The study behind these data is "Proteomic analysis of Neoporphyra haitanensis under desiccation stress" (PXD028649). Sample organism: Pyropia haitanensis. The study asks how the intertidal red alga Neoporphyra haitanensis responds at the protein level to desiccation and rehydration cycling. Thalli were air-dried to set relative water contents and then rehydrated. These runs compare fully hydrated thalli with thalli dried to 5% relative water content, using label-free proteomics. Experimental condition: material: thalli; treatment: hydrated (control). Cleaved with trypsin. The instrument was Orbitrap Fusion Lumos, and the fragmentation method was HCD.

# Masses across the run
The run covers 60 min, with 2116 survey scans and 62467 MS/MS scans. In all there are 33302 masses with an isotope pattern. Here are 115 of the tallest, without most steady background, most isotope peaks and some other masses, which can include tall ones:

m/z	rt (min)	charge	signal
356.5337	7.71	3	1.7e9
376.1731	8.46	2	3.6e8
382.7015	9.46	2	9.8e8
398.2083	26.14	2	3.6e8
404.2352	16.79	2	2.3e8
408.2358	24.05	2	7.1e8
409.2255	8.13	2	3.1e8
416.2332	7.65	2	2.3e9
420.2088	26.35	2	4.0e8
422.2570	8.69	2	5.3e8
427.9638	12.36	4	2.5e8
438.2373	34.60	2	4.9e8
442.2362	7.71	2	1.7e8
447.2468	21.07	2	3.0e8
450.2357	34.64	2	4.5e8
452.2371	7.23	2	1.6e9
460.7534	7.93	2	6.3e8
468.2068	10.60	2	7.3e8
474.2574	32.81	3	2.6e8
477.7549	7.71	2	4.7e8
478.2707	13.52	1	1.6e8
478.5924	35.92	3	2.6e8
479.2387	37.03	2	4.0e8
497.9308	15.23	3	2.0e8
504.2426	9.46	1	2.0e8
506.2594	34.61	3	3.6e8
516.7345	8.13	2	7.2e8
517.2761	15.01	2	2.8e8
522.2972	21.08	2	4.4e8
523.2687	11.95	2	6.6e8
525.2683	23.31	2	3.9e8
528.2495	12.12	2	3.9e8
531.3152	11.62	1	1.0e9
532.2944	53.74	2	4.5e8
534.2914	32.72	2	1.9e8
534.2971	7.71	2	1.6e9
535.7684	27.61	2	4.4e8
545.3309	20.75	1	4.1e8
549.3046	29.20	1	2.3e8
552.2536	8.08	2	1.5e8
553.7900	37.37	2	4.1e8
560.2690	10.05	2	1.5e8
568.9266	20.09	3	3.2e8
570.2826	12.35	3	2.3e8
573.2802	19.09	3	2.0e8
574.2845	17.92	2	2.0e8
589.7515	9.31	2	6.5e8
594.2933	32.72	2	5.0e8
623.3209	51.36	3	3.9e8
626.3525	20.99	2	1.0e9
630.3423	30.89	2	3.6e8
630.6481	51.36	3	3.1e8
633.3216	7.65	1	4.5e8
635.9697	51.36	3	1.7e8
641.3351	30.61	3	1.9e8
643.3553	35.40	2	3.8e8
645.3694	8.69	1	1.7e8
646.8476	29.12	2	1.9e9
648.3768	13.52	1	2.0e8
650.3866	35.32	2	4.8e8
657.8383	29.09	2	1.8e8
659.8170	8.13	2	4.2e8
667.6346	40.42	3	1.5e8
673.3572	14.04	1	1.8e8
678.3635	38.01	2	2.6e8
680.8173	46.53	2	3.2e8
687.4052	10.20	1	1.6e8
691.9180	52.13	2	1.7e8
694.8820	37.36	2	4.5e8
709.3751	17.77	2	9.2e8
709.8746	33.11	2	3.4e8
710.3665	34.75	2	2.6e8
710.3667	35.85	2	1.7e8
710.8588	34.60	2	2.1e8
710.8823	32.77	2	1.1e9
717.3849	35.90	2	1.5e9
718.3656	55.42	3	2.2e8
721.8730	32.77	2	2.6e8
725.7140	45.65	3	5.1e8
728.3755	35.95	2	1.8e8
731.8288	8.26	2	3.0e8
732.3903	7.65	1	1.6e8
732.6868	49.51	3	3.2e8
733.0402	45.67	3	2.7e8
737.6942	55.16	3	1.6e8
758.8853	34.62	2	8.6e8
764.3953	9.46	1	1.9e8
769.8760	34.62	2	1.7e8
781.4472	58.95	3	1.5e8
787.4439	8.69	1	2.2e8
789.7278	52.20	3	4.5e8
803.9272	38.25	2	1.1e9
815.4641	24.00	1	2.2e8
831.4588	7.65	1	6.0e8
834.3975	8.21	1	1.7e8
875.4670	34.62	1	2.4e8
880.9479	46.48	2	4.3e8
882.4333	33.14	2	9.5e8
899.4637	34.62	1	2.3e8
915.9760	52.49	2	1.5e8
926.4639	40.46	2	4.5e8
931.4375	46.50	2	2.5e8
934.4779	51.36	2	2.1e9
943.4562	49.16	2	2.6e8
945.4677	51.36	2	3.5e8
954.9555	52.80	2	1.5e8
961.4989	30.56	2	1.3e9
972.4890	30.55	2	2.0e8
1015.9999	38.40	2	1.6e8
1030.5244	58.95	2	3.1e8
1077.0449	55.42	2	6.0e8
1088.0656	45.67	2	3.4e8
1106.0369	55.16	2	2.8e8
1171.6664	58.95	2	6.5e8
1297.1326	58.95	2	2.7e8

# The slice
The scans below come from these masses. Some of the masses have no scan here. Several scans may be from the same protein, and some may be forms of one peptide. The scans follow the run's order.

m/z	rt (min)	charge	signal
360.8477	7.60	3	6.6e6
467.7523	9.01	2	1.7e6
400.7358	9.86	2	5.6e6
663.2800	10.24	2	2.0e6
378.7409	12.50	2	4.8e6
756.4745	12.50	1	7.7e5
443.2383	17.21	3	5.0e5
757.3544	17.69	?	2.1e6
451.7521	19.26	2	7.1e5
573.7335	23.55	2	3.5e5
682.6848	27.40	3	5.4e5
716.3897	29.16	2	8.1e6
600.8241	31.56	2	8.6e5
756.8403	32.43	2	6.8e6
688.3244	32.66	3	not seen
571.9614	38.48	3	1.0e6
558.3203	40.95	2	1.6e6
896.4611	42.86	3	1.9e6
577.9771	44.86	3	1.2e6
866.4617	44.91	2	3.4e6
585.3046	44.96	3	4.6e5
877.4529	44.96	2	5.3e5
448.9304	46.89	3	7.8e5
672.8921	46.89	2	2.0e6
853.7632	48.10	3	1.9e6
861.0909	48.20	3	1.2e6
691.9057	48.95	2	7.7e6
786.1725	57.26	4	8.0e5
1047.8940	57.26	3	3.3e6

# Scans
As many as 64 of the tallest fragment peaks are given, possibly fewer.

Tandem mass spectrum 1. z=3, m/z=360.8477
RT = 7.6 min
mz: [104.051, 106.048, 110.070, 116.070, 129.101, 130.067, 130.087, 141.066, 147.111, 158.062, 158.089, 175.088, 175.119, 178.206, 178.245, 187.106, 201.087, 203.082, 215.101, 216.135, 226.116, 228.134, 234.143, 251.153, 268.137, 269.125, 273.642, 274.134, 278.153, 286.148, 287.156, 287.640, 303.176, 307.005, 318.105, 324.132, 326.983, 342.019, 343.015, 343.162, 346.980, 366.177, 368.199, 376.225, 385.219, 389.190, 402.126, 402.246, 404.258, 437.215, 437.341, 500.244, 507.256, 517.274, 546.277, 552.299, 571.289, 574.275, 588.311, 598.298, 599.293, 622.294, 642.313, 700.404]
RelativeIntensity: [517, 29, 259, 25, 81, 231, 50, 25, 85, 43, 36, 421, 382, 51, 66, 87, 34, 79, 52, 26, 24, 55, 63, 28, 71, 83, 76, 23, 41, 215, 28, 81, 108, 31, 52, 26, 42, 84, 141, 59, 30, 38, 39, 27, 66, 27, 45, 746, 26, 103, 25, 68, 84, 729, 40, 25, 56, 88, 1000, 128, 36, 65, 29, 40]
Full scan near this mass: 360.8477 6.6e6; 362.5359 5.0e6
Peptide matches:
- HLDAHMAASK	98%
Ion assignments: 104.05 immonium M, 110.07 immonium H, 129.10 y(1)-H2O, 130.09 y(1)-NH3, 147.11 y(1), 216.14 y(2)-H2O, 234.14 y(2), 251.15 b(2), 287.64 b(5)^2, 366.18 b(3), 376.23 y(4), 437.22 b(4), 507.26 y(5), 546.28 a(5), 574.28 b(5)

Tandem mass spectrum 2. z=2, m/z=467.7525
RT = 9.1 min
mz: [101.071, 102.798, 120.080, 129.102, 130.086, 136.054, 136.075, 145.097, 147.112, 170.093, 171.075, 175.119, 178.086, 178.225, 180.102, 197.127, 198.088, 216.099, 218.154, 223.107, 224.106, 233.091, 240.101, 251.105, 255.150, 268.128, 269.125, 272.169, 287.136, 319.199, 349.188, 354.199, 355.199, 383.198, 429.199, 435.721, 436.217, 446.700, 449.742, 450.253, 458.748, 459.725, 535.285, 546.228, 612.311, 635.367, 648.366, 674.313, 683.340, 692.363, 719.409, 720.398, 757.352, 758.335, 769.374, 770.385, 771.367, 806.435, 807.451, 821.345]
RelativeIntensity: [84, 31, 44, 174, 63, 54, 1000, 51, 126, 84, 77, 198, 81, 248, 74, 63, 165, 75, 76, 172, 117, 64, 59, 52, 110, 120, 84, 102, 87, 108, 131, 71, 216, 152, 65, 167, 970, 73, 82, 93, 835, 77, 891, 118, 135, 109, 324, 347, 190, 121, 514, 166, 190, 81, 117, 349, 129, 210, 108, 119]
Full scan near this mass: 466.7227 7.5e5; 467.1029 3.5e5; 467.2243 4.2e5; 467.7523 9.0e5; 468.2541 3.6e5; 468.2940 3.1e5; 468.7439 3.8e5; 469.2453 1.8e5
Peptide matches:
- QSALVSSSR	99%
Ion assignments: 101.07 a(1), 175.12 y(1), 198.09 b(2)-H2O, 216.10 b(2), 269.13 b(3)-H2O, 287.14 b(3), 349.19 y(3), 383.20 b(4)-NH3, 436.22 y(4), 458.75 parent-H2O^2, 535.29 y(5), 648.37 y(6), 719.41 y(7), 806.44 y(8)

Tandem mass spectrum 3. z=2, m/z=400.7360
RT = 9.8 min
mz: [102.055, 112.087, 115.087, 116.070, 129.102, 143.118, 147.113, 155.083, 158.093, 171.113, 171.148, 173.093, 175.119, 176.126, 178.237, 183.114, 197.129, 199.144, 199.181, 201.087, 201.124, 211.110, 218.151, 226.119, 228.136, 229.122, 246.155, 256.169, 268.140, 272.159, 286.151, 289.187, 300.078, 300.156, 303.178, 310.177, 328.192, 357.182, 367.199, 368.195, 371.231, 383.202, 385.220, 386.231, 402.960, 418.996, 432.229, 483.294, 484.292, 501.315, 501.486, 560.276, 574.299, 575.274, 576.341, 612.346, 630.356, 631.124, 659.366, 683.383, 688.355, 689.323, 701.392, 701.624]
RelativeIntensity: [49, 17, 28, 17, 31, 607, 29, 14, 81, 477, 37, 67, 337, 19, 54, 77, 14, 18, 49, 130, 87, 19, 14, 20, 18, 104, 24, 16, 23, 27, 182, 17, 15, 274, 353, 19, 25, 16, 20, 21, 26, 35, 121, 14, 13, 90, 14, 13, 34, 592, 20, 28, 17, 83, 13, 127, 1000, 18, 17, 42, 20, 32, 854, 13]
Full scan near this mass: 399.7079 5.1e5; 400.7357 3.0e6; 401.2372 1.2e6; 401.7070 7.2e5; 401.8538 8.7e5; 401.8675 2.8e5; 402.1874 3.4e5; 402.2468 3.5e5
Peptide matches:
- VAEVVGAR	90%
Ion assignments: 102.06 immonium E, 112.09 immonium R-NH3, 143.12 a(2), 158.09 y(1)-NH3, 171.11 b(2), 171.15 int. VV-CO, 173.09 int. AE-CO, 175.12 y(1), 199.14 int. VV, 201.09 int. AE, 228.14 int. VGA, 246.16 y(2), 272.16 a(3), 286.15 y(3)-NH3, 300.16 b(3), 303.18 y(3), 385.22 y(4)-NH3, 484.29 y(5)-NH3, 501.32 y(5), 612.35 y(6)-H2O, 630.36 y(6), 683.38 y(7)-H2O, 701.39 y(7)

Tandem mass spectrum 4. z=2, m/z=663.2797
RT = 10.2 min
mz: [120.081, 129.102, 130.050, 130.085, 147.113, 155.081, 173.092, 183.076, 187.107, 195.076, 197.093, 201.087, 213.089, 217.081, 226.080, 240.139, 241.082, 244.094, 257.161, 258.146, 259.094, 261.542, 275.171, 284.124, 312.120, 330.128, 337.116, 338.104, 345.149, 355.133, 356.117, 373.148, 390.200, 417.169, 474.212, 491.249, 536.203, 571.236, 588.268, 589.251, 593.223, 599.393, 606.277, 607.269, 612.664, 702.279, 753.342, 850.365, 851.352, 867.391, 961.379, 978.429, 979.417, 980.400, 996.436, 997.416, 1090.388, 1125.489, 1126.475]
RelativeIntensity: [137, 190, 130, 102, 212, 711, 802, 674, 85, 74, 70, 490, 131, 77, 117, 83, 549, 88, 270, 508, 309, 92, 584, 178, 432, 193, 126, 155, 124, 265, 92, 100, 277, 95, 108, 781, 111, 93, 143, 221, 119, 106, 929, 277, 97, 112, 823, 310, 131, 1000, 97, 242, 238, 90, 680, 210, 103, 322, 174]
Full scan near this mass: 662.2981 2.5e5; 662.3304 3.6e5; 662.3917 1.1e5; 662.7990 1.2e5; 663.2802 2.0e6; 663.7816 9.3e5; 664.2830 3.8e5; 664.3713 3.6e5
Peptide matches:
- EAEENFDTDQK	99%
Ion assignments: 120.08 immonium F, 129.10 y(1)-H2O, 130.09 y(1)-NH3, 147.11 y(1), 173.09 a(2), 183.08 b(2)-H2O, 201.09 b(2), 217.08 int. DT, 241.08 int. EE-H2O, 244.09 int. EN, 257.16 y(2)-H2O, 258.15 y(2)-NH3, 259.09 int. EE, 275.17 y(2), 312.12 b(3)-H2O, 330.13 b(3), 390.20 y(3), 474.21 y(4)-NH3, 491.25 y(4), 588.27 y(5)-H2O, 589.25 y(5)-NH3, 606.28 y(5), 702.28 b(6)-H2O, 753.34 y(6), 850.37 y(7)-NH3, 867.39 y(7), 978.43 y(8)-H2O, 979.42 y(8)-NH3, 996.44 y(8), 1125.49 y(9)

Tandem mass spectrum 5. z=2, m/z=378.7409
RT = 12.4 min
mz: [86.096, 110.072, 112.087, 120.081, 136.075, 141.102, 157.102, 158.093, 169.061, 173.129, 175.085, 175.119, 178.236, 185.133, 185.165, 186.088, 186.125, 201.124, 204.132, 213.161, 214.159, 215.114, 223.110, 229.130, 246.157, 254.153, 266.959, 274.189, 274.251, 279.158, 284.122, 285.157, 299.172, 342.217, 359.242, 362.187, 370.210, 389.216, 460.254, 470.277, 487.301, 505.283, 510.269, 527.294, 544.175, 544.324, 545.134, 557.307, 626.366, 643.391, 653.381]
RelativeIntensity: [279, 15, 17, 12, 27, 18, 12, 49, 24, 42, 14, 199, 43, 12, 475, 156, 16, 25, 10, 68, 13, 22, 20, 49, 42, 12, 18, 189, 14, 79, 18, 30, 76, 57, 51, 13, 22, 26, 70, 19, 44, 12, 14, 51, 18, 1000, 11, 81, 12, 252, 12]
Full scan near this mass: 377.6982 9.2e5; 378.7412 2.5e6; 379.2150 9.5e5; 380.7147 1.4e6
Peptide matches:
- LVGQIAR	99%
Ion assignments: 86.10 immonium L/I, 112.09 immonium R-NH3, 158.09 y(1)-NH3, 175.12 y(1), 185.17 a(2), 186.09 int. GQ, 213.16 b(2), 229.13 y(2)-NH3, 246.16 y(2), 285.16 int. VGQ, 299.17 int. GQI, 342.22 y(3)-NH3, 359.24 y(3), 370.21 int. GQIA, 470.28 y(4)-NH3, 487.30 y(4), 527.29 y(5)-NH3, 544.32 y(5), 626.37 y(6)-NH3, 643.39 y(6)

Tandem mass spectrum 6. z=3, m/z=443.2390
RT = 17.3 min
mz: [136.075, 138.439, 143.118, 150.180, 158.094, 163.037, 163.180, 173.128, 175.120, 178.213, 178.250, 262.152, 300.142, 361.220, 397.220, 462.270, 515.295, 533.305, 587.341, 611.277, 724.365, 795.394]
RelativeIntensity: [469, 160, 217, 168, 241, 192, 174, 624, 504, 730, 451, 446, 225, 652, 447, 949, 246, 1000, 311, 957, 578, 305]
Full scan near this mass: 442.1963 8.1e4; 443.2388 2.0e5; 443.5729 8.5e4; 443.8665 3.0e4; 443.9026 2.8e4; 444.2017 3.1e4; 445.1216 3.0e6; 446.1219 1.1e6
Peptide matches: not identified

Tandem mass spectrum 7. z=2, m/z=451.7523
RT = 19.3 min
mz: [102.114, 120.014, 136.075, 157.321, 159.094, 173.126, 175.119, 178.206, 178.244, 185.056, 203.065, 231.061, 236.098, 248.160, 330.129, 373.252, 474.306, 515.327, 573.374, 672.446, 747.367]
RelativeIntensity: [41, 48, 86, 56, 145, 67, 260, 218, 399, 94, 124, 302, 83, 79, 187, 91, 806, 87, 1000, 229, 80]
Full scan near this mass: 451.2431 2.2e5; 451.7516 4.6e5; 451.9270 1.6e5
Peptide matches:
- DDVVTVVR	99%
Ion assignments: 175.12 y(1), 203.07 a(2), 231.06 b(2), 330.13 b(3), 373.25 y(3), 474.31 y(4), 573.37 y(5), 672.45 y(6)

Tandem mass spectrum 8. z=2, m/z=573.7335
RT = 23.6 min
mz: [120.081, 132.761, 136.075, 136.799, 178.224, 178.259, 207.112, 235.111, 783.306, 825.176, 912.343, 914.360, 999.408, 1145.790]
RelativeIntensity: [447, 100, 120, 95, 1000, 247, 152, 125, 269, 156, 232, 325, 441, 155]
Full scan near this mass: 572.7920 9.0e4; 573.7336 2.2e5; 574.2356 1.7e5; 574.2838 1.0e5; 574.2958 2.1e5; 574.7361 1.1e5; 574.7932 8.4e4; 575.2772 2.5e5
Peptide matches:
- FSEAEVNDVD + a sodium ion in place of a proton (+21.982 Da) (site open)	40%
Ion assignments: 120.08 immonium F, 207.11 a(2), 235.11 b(2), 783.31 y(7), 912.34 y(8), 914.36 b(8)

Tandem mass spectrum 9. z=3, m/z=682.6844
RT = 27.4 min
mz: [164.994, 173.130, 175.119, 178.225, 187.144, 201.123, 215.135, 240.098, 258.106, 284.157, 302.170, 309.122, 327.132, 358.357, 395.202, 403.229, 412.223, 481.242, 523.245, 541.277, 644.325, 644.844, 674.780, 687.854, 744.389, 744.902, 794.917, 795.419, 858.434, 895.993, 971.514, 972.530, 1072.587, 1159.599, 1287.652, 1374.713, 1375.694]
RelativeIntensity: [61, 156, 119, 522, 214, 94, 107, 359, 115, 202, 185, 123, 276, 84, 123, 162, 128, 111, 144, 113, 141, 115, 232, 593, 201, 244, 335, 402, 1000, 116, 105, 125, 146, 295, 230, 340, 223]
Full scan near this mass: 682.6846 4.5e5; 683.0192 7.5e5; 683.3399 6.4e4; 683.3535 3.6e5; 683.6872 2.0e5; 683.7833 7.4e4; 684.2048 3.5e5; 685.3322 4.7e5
Peptide matches:
- EQSITISGASTLPKDDVER	99%
Ion assignments: 173.13 int. SI-CO, 175.12 y(1), 201.12 int. SI, 240.10 b(2)-H2O, 258.11 b(2), 302.17 int. SIT, 327.13 b(3)-H2O, 403.23 y(3), 644.33 y(12)^2, 687.85 y(13)^2, 744.39 y(14)^2, 794.92 y(15)^2, 795.42 y(15)^2 13C, 858.43 y(7), 971.51 y(8), 1159.60 y(10), 1287.65 y(12)

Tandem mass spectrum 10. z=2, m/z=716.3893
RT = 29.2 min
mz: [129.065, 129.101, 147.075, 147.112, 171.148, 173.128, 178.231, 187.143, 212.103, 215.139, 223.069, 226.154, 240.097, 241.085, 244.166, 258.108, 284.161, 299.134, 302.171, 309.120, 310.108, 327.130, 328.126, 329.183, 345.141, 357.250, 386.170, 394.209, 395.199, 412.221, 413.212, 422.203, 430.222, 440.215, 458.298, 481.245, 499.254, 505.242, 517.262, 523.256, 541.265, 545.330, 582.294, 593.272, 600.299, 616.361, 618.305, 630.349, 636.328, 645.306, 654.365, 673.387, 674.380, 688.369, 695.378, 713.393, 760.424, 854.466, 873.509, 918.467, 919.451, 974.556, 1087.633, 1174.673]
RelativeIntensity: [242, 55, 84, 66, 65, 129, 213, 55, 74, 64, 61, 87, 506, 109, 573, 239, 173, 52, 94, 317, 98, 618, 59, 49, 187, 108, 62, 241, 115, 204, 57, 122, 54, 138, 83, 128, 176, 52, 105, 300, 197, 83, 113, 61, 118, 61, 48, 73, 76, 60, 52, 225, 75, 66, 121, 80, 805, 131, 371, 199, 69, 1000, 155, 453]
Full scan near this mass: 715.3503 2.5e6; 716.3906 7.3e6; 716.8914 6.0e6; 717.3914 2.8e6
Relative to scan 9, this peptide measures about 614.27 Da lighter. Shared peaks include scan 9's b(2). Moved by the same mass: that scan's y(7) to 244.17 (y(2) here), y(8) to 357.25 (y(3) here), y(10) to 545.33 (y(5) here), y(12) to 673.39 (y(7) here).
Peptide matches:
- EQSITISGASTLPK	99%
Ion assignments: 129.07 int. GA, 129.10 y(1)-H2O, 147.11 y(1), 187.14 int. IT-CO, 215.14 int. IT, 226.15 y(2)-H2O, 240.10 b(2)-H2O, 241.09 b(2)-NH3, 244.17 y(2), 258.11 b(2), 284.16 int. SIT-H2O, 302.17 int. SIT, 327.13 b(3)-H2O, 329.18 int. QSI, 345.14 b(3), 357.25 y(3), 440.22 b(4)-H2O, 458.30 y(4), 541.27 b(5)-H2O, 545.33 y(5), 616.36 y(6), 673.39 y(7), 760.42 y(8), 873.51 y(9), 974.56 y(10), 1087.63 y(11), 1174.67 y(12)

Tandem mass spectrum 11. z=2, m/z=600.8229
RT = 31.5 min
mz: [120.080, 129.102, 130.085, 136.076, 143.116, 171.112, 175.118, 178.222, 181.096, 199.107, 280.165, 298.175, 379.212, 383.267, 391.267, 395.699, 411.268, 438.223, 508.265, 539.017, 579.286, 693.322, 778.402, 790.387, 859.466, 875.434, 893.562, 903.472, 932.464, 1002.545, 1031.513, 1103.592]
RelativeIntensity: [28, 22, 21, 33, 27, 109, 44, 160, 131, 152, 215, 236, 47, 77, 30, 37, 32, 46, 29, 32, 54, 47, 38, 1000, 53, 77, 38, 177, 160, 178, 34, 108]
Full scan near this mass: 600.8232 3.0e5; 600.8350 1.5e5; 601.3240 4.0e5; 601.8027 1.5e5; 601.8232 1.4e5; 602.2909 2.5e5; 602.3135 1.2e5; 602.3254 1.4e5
Peptide matches:
- PTVIPNAEGFR	99%
Ion assignments: 120.08 immonium F, 171.11 a(2), 175.12 y(1), 181.10 b(2)-H2O, 199.11 b(2), 280.17 b(3)-H2O, 298.18 b(3), 379.21 y(3), 383.27 a(4), 395.70 y(7)^2, 411.27 b(4), 579.29 y(5), 693.32 y(6), 790.39 y(7), 903.47 y(8), 1002.55 y(9), 1103.59 y(10)

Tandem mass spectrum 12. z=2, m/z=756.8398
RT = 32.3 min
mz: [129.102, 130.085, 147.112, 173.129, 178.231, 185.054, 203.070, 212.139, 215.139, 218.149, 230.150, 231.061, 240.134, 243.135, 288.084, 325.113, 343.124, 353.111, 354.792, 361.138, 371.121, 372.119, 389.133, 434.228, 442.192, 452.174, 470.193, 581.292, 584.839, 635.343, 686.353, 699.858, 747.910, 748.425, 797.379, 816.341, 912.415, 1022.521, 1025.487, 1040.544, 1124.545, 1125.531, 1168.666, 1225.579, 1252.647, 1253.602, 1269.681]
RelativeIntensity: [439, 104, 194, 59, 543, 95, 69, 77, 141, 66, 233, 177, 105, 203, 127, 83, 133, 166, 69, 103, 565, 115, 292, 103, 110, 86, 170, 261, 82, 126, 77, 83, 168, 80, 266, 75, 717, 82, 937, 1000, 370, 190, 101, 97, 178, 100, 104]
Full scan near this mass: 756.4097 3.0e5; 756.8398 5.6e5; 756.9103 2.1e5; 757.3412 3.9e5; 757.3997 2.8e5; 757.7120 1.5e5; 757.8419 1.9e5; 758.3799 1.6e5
Peptide matches:
- DDGTVIDTDFSEAK	99%
Ion assignments: 129.10 y(1)-H2O, 130.09 y(1)-NH3, 147.11 y(1), 203.07 a(2), 218.15 y(2), 231.06 b(2), 288.08 b(3), 361.14 a(4), 371.12 b(4)-H2O, 389.13 b(4), 434.23 y(4), 470.19 b(5)-H2O, 581.29 y(5), 797.38 y(7), 1025.49 y(9), 1124.55 y(10), 1225.58 y(11)

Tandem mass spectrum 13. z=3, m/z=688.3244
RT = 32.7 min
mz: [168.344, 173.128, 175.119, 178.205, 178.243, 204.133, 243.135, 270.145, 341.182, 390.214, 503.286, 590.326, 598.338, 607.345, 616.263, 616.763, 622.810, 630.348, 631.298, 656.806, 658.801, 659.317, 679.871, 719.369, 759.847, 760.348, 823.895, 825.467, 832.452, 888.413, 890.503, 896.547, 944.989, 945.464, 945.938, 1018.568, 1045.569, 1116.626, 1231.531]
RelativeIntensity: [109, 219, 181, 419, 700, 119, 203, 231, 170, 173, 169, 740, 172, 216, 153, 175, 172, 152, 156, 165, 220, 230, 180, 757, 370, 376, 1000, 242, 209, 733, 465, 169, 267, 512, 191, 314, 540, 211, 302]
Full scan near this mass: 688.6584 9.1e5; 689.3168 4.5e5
Peptide matches:
- SSLEKEEYENIESISQR plus a sodium ion in place of a proton (+21.982 Da), site not determined	90%
Ion assignments: 175.12 y(1), 243.14 int. LE, 270.15 b(3)-H2O, 390.21 y(3), 503.29 y(4), 590.33 y(5), 616.26 b(10)^2, 616.76 b(10)^2 13C, 659.32 y(16)^3, 719.37 y(6), 759.85 y(12)^2, 760.35 y(12)^2 13C, 823.90 y(13)^2, 832.45 y(7), 888.41 y(14)^2, 1231.53 b(10)

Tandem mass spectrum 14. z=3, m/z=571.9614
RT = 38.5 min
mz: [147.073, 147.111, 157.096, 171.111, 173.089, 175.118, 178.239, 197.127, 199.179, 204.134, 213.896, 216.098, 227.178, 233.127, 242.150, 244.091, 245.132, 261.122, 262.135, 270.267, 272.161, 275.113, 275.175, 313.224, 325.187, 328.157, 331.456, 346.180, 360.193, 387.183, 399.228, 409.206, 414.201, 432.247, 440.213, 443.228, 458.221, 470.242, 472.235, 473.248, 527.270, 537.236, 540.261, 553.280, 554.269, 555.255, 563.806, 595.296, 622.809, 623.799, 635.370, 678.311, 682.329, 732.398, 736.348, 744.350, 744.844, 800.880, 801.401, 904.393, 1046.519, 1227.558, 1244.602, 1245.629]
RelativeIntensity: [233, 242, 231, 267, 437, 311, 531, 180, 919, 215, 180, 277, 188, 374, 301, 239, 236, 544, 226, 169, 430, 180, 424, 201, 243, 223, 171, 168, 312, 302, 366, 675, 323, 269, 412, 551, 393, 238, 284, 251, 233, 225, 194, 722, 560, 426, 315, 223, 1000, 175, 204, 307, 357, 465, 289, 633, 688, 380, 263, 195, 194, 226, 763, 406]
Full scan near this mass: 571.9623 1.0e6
Peptide matches: none found

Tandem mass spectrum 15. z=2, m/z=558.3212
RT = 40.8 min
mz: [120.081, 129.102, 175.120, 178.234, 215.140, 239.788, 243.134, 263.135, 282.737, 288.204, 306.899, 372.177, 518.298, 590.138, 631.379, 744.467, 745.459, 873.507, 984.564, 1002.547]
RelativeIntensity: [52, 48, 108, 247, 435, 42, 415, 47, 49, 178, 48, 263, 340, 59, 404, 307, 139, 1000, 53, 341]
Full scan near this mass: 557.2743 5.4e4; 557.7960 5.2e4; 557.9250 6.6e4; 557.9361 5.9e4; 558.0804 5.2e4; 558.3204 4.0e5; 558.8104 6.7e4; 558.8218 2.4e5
Peptide matches:
- IEELITELR	99%
Ion assignments: 175.12 y(1), 215.14 a(2), 243.13 b(2), 288.20 y(2), 372.18 b(3), 518.30 y(4), 631.38 y(5), 744.47 y(6), 873.51 y(7), 1002.55 y(8)

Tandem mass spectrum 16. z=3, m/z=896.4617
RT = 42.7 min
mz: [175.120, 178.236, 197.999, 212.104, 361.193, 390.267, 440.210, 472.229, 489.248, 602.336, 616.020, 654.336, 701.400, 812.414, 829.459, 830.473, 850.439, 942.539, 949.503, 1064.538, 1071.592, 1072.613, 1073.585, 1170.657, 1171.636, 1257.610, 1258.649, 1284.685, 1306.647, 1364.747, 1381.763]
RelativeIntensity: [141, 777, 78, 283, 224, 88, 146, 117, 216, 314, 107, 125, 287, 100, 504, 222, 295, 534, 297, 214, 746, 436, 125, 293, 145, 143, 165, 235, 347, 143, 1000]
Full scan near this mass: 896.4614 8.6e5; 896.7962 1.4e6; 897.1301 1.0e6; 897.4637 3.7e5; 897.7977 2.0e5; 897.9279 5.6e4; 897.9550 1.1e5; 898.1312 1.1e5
Peptide matches:
- KSEVFSTAVDNQPNVEIQVLQGER	99%
Ion assignments: 175.12 y(1), 212.10 int. PN, 361.19 y(3), 489.25 y(4), 602.34 y(5), 701.40 y(6), 812.41 y(14)^2, 829.46 y(7), 850.44 b(8), 942.54 y(8), 949.50 b(9), 1064.54 b(10), 1071.59 y(9), 1170.66 y(10), 1284.69 y(11), 1306.65 b(12), 1364.75 y(12)-NH3, 1381.76 y(12)

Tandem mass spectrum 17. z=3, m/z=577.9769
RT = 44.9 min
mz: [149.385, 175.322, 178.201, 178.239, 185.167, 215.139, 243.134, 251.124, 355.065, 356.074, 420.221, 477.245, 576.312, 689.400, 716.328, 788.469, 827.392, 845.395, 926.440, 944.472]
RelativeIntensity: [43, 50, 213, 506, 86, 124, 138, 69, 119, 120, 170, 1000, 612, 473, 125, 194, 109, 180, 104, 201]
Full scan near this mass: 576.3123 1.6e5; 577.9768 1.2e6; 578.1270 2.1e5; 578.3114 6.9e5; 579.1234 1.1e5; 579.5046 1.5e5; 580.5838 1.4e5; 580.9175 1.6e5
Peptide matches:
- LEASSIDEVVLVGGSTR	90%
Ion assignments: 215.14 a(2), 243.13 b(2), 420.22 y(4), 477.25 y(5), 576.31 y(6), 689.40 y(7), 788.47 y(8), 827.39 b(8)-H2O, 845.40 b(8), 926.44 b(9)-H2O, 944.47 b(9)

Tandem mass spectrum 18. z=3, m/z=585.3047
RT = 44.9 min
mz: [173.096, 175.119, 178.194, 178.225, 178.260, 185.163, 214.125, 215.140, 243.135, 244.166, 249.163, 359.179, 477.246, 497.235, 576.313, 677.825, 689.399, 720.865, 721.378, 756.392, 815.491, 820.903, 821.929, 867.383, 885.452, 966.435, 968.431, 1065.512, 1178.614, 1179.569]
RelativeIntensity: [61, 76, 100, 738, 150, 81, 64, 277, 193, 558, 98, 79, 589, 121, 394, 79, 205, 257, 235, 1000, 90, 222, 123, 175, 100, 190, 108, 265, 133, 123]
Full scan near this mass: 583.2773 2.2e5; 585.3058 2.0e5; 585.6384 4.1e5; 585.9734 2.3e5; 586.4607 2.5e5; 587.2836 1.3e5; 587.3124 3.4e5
Against scan 17, the neutral mass is about 21.98 Da heavier. Recurring here: that scan's b(2), y(5), y(6) and y(7). Moved by the same mass: scan 17's b(8) to 867.38, b(9) to 966.44.
Peptide matches:
- LEASSIDEVVLVGGSTR, carrying a sodium ion in place of a proton (+21.982 Da) at an undetermined site	90%
Ion assignments: 173.10 y(3)-H2O^2, 175.12 y(1), 215.14 a(2), 243.14 b(2), 477.25 y(5), 576.31 y(6), 689.40 y(7), 720.87 y(14)^2, 756.39 y(15)^2, 820.90 y(16)^2, 867.38 b(8), 966.44 b(9), 1065.51 b(10), 1178.61 b(11)

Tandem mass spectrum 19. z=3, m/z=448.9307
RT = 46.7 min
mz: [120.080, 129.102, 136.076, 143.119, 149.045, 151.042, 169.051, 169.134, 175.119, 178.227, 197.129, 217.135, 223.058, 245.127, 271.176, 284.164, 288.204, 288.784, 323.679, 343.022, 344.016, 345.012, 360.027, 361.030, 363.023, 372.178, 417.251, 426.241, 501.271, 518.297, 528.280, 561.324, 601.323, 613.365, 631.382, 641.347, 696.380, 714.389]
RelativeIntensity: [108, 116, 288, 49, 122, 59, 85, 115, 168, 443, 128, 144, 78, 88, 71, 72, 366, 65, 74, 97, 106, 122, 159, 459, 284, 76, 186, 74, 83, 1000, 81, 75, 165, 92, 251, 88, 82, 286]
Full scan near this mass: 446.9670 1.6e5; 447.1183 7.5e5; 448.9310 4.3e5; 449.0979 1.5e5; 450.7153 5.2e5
Relative to scan 15, the neutral mass is about 229.14 Da heavier. Shared peaks include scan 15's y(1), y(2), y(4) and y(5). Moved by the same mass: scan 15's b(3) to 601.32 (b(5) here).
Peptide matches:
- TKIEELITELR	99%
Ion assignments: 175.12 y(1), 271.18 y(2)-NH3, 288.20 y(2), 372.18 int. IEE, 417.25 y(3), 501.27 y(4)-NH3, 518.30 y(4), 601.32 b(5), 613.37 y(5)-H2O, 631.38 y(5)

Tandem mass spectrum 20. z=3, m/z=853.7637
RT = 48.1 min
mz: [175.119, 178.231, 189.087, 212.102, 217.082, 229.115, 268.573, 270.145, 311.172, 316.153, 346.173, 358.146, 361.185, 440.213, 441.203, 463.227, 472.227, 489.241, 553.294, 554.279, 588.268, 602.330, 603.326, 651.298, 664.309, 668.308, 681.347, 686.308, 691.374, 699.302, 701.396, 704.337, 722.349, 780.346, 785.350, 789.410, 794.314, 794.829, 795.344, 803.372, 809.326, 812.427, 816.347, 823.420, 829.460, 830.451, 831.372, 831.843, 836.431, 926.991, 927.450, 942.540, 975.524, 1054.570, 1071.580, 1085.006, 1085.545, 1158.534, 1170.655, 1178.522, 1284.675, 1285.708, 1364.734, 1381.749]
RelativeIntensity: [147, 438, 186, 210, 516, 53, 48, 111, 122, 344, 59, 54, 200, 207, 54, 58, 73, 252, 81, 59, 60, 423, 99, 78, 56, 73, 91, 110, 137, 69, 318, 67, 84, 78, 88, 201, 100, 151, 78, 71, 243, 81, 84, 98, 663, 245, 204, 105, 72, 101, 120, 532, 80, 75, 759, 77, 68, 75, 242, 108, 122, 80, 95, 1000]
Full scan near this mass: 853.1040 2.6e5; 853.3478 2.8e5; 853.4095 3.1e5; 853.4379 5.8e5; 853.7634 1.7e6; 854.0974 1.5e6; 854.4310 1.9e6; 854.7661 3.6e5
Compared with scan 16, the neutral mass is about 128.09 Da lighter. The peaks in common include that scan's y(6), y(7), y(8), y(9), y(10), y(11), y(12) and y(14)^2. Moved by the same mass: that scan's b(8) to 722.35 (b(7) here).
Peptide matches:
- SEVFSTAVDNQPNVEIQVLQGER	99%
Ion assignments: 175.12 y(1), 189.09 a(2), 212.10 int. PN, 217.08 b(2), 311.17 int. PNV, 316.15 b(3), 361.19 y(3), 440.21 int. PNVE, 463.23 b(4), 489.24 y(4), 602.33 y(5), 651.30 b(6), 691.37 y(12)^2, 701.40 y(6), 704.34 b(7)-H2O, 722.35 b(7), 812.43 y(14)^2, 829.46 y(7), 942.54 y(8), 1054.57 y(9)-NH3, 1071.58 y(9), 1170.66 y(10), 1178.52 b(11), 1284.68 y(11), 1364.73 y(12)-NH3, 1381.75 y(12)

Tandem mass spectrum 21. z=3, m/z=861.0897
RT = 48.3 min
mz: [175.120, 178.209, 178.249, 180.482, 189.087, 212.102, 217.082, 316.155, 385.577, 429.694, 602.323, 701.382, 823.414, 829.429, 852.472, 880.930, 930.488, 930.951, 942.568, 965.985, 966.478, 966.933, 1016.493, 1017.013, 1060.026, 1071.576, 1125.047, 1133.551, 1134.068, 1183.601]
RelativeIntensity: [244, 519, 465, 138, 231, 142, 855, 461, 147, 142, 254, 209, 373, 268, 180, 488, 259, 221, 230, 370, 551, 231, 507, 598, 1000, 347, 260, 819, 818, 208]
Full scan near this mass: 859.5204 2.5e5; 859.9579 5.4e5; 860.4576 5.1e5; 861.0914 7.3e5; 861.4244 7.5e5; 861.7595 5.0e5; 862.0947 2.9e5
Peptide matches:
- SEVFSTAVDNQPNVEIQVLQGER with a sodium ion in place of a proton (+21.982 Da) (unlocalised)	40%
Ion assignments: 175.12 y(1), 189.09 a(2), 212.10 int. PN, 217.08 b(2), 316.16 b(3), 602.32 y(5), 701.38 y(6), 823.41 y(14)^2, 880.93 y(15)^2, 965.99 y(17)^2, 966.48 y(17)^2 13C, 1016.49 y(18)^2, 1060.03 y(19)^2, 1125.05 y(20)-NH3^2, 1133.55 y(20)^2

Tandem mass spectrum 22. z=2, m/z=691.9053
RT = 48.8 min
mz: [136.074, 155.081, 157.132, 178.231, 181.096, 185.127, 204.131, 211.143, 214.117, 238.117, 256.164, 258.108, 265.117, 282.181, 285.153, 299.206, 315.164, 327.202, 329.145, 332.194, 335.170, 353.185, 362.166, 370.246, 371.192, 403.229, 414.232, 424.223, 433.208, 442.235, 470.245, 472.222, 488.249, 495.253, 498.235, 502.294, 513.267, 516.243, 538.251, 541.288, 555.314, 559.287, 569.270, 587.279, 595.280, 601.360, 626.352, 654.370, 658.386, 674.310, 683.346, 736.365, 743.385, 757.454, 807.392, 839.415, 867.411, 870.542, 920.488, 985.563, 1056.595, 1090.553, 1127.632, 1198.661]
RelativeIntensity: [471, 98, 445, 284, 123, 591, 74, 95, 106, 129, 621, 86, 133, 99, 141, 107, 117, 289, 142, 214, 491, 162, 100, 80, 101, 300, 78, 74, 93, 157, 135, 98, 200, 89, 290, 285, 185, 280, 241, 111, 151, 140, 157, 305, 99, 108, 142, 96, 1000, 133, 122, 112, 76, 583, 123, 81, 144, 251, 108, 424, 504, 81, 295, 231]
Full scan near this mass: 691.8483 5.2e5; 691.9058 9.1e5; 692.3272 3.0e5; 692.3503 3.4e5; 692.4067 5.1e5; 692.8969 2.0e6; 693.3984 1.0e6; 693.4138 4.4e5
Peptide matches: no peptide assigned

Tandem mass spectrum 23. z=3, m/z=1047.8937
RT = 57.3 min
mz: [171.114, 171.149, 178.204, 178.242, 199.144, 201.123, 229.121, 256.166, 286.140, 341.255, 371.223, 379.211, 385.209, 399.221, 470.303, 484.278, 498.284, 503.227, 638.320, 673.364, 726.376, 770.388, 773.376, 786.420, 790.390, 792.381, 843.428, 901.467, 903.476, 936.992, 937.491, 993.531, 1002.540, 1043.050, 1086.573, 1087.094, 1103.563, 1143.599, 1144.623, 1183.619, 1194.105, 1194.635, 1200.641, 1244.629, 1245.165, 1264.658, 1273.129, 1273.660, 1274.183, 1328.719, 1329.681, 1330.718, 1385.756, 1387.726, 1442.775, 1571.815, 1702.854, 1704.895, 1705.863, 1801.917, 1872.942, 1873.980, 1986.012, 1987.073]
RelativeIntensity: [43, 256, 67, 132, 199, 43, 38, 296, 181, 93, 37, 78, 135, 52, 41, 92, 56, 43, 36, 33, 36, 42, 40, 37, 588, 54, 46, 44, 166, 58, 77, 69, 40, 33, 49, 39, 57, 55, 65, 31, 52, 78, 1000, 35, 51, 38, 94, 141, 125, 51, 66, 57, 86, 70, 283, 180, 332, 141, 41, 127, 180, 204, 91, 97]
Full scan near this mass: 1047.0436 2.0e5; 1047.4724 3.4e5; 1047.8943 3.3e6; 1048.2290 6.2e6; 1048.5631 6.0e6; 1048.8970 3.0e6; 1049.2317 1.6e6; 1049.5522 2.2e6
Compared with scan 11, this peptide measures about 1941.03 Da heavier. Shared peaks include scan 11's y(3), y(7), y(8) and y(9).
Peptide matches:
- VVGIDLGTTNSVIAVMEGGKPTVIPNAEGFR	99%
Ion assignments: 171.11 int. GI, 171.15 a(2), 199.14 b(2), 201.12 int. TV, 256.17 b(3), 286.14 int. GID, 379.21 y(3), 385.21 int. VGID, 399.22 int. GIDL, 484.28 b(5), 786.42 y(15)^2, 790.39 y(7), 843.43 y(16)-NH3^2, 901.47 y(17)^2, 903.48 y(8), 936.99 y(18)^2, 937.49 y(18)^2 13C, 993.53 y(19)^2, 1002.54 y(9), 1043.05 y(20)^2, 1086.57 y(21)^2, 1103.56 y(10), 1143.60 y(22)^2, 1183.62 y(11)-NH3, 1194.11 y(23)^2, 1200.64 y(11), 1244.63 y(24)^2, 1264.66 y(25)-NH3^2, 1273.66 b(26)-NH3^2, 1328.72 y(12), 1329.68 y(26)^2, 1385.76 y(13), 1442.78 y(14), 1571.82 y(15), 1702.85 y(16), 1801.92 y(17), 1872.94 y(18), 1986.01 y(19)

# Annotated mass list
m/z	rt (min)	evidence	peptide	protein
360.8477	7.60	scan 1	HLDAHMAASK	Uncharacterized protein (A0ACC3CG86)
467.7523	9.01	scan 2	QSALVSSSR	Uncharacterized protein (A0ACC3BVA9)
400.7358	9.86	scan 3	VAEVVGAR	Uncharacterized protein (A0ACC3CG86)
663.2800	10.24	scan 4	EAEENFDTDQK	dnaK
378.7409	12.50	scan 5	LVGQIAR	dnaK
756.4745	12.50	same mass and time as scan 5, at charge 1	LVGQIAR	dnaK
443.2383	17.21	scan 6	unassigned	-
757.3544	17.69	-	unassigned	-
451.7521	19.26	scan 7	DDVVTVVR	Uncharacterized protein (A0ACC3BVA9)
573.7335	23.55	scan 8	FSEAEVNDVD + a sodium ion in place of a proton (+21.982 Da) (site open) (only a guess)	Uncharacterized protein (A0ACC3BVA9), if the peptide is right
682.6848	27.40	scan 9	EQSITISGASTLPKDDVER	dnaK
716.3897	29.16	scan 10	EQSITISGASTLPK	dnaK
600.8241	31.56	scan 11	PTVIPNAEGFR	dnaK
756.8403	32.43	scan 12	DDGTVIDTDFSEAK	dnaK
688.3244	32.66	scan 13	SSLEKEEYENIESISQR with a sodium ion in place of a proton (+21.982 Da); the site is not settled	dnaK
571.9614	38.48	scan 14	unassigned	-
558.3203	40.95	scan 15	IEELITELR	dnaK
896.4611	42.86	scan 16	KSEVFSTAVDNQPNVEIQVLQGER	dnaK
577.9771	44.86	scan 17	LEASSIDEVVLVGGSTR	dnaK
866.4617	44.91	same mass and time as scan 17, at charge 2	LEASSIDEVVLVGGSTR	dnaK
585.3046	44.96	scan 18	LEASSIDEVVLVGGSTR and a sodium ion in place of a proton (+21.982 Da), position not fixed by the fragments	dnaK
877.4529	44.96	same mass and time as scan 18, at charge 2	LEASSIDEVVLVGGSTR and a sodium ion in place of a proton (+21.982 Da), position not fixed by the fragments	dnaK
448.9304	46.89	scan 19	TKIEELITELR	dnaK
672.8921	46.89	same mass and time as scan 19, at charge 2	TKIEELITELR	dnaK
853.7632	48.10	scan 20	SEVFSTAVDNQPNVEIQVLQGER	dnaK
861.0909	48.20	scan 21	SEVFSTAVDNQPNVEIQVLQGER + a sodium ion in place of a proton (+21.982 Da) (site open) (only a guess)	dnaK, if the peptide is right
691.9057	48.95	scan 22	unassigned	-
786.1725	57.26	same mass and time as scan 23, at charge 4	VVGIDLGTTNSVIAVMEGGKPTVIPNAEGFR	dnaK
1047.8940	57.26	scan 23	VVGIDLGTTNSVIAVMEGGKPTVIPNAEGFR	dnaK

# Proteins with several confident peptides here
- Scans 1 and 3: 2 peptides of Uncharacterized protein (I4F81_011669, A0ACC3CG86, Pyropia yezoensis). These scans cover residues 89-96 and 103-112 of its 139 residues.
- Scans 2 and 7: 2 peptides of Uncharacterized protein (I4F81_004194, A0ACC3BVA9, Pyropia yezoensis). These scans cover residues 3-11 and 52-59 of its 143 residues. Scan 8 may belong here too.
- Scans 4, 5, 9, 10, 11, 12, 13, 15, 16, 17, 18, 19, 20 and 23: 13 peptides of Chaperone protein dnaK (dnaK, Q06W39, Pyropia haitanensis). These scans cover residues 4-34, 49-55, 323-339, 416-439, 490-508, 512-522, 557-584 and 608-621 of its 621 residues. Scan 21 may belong here too.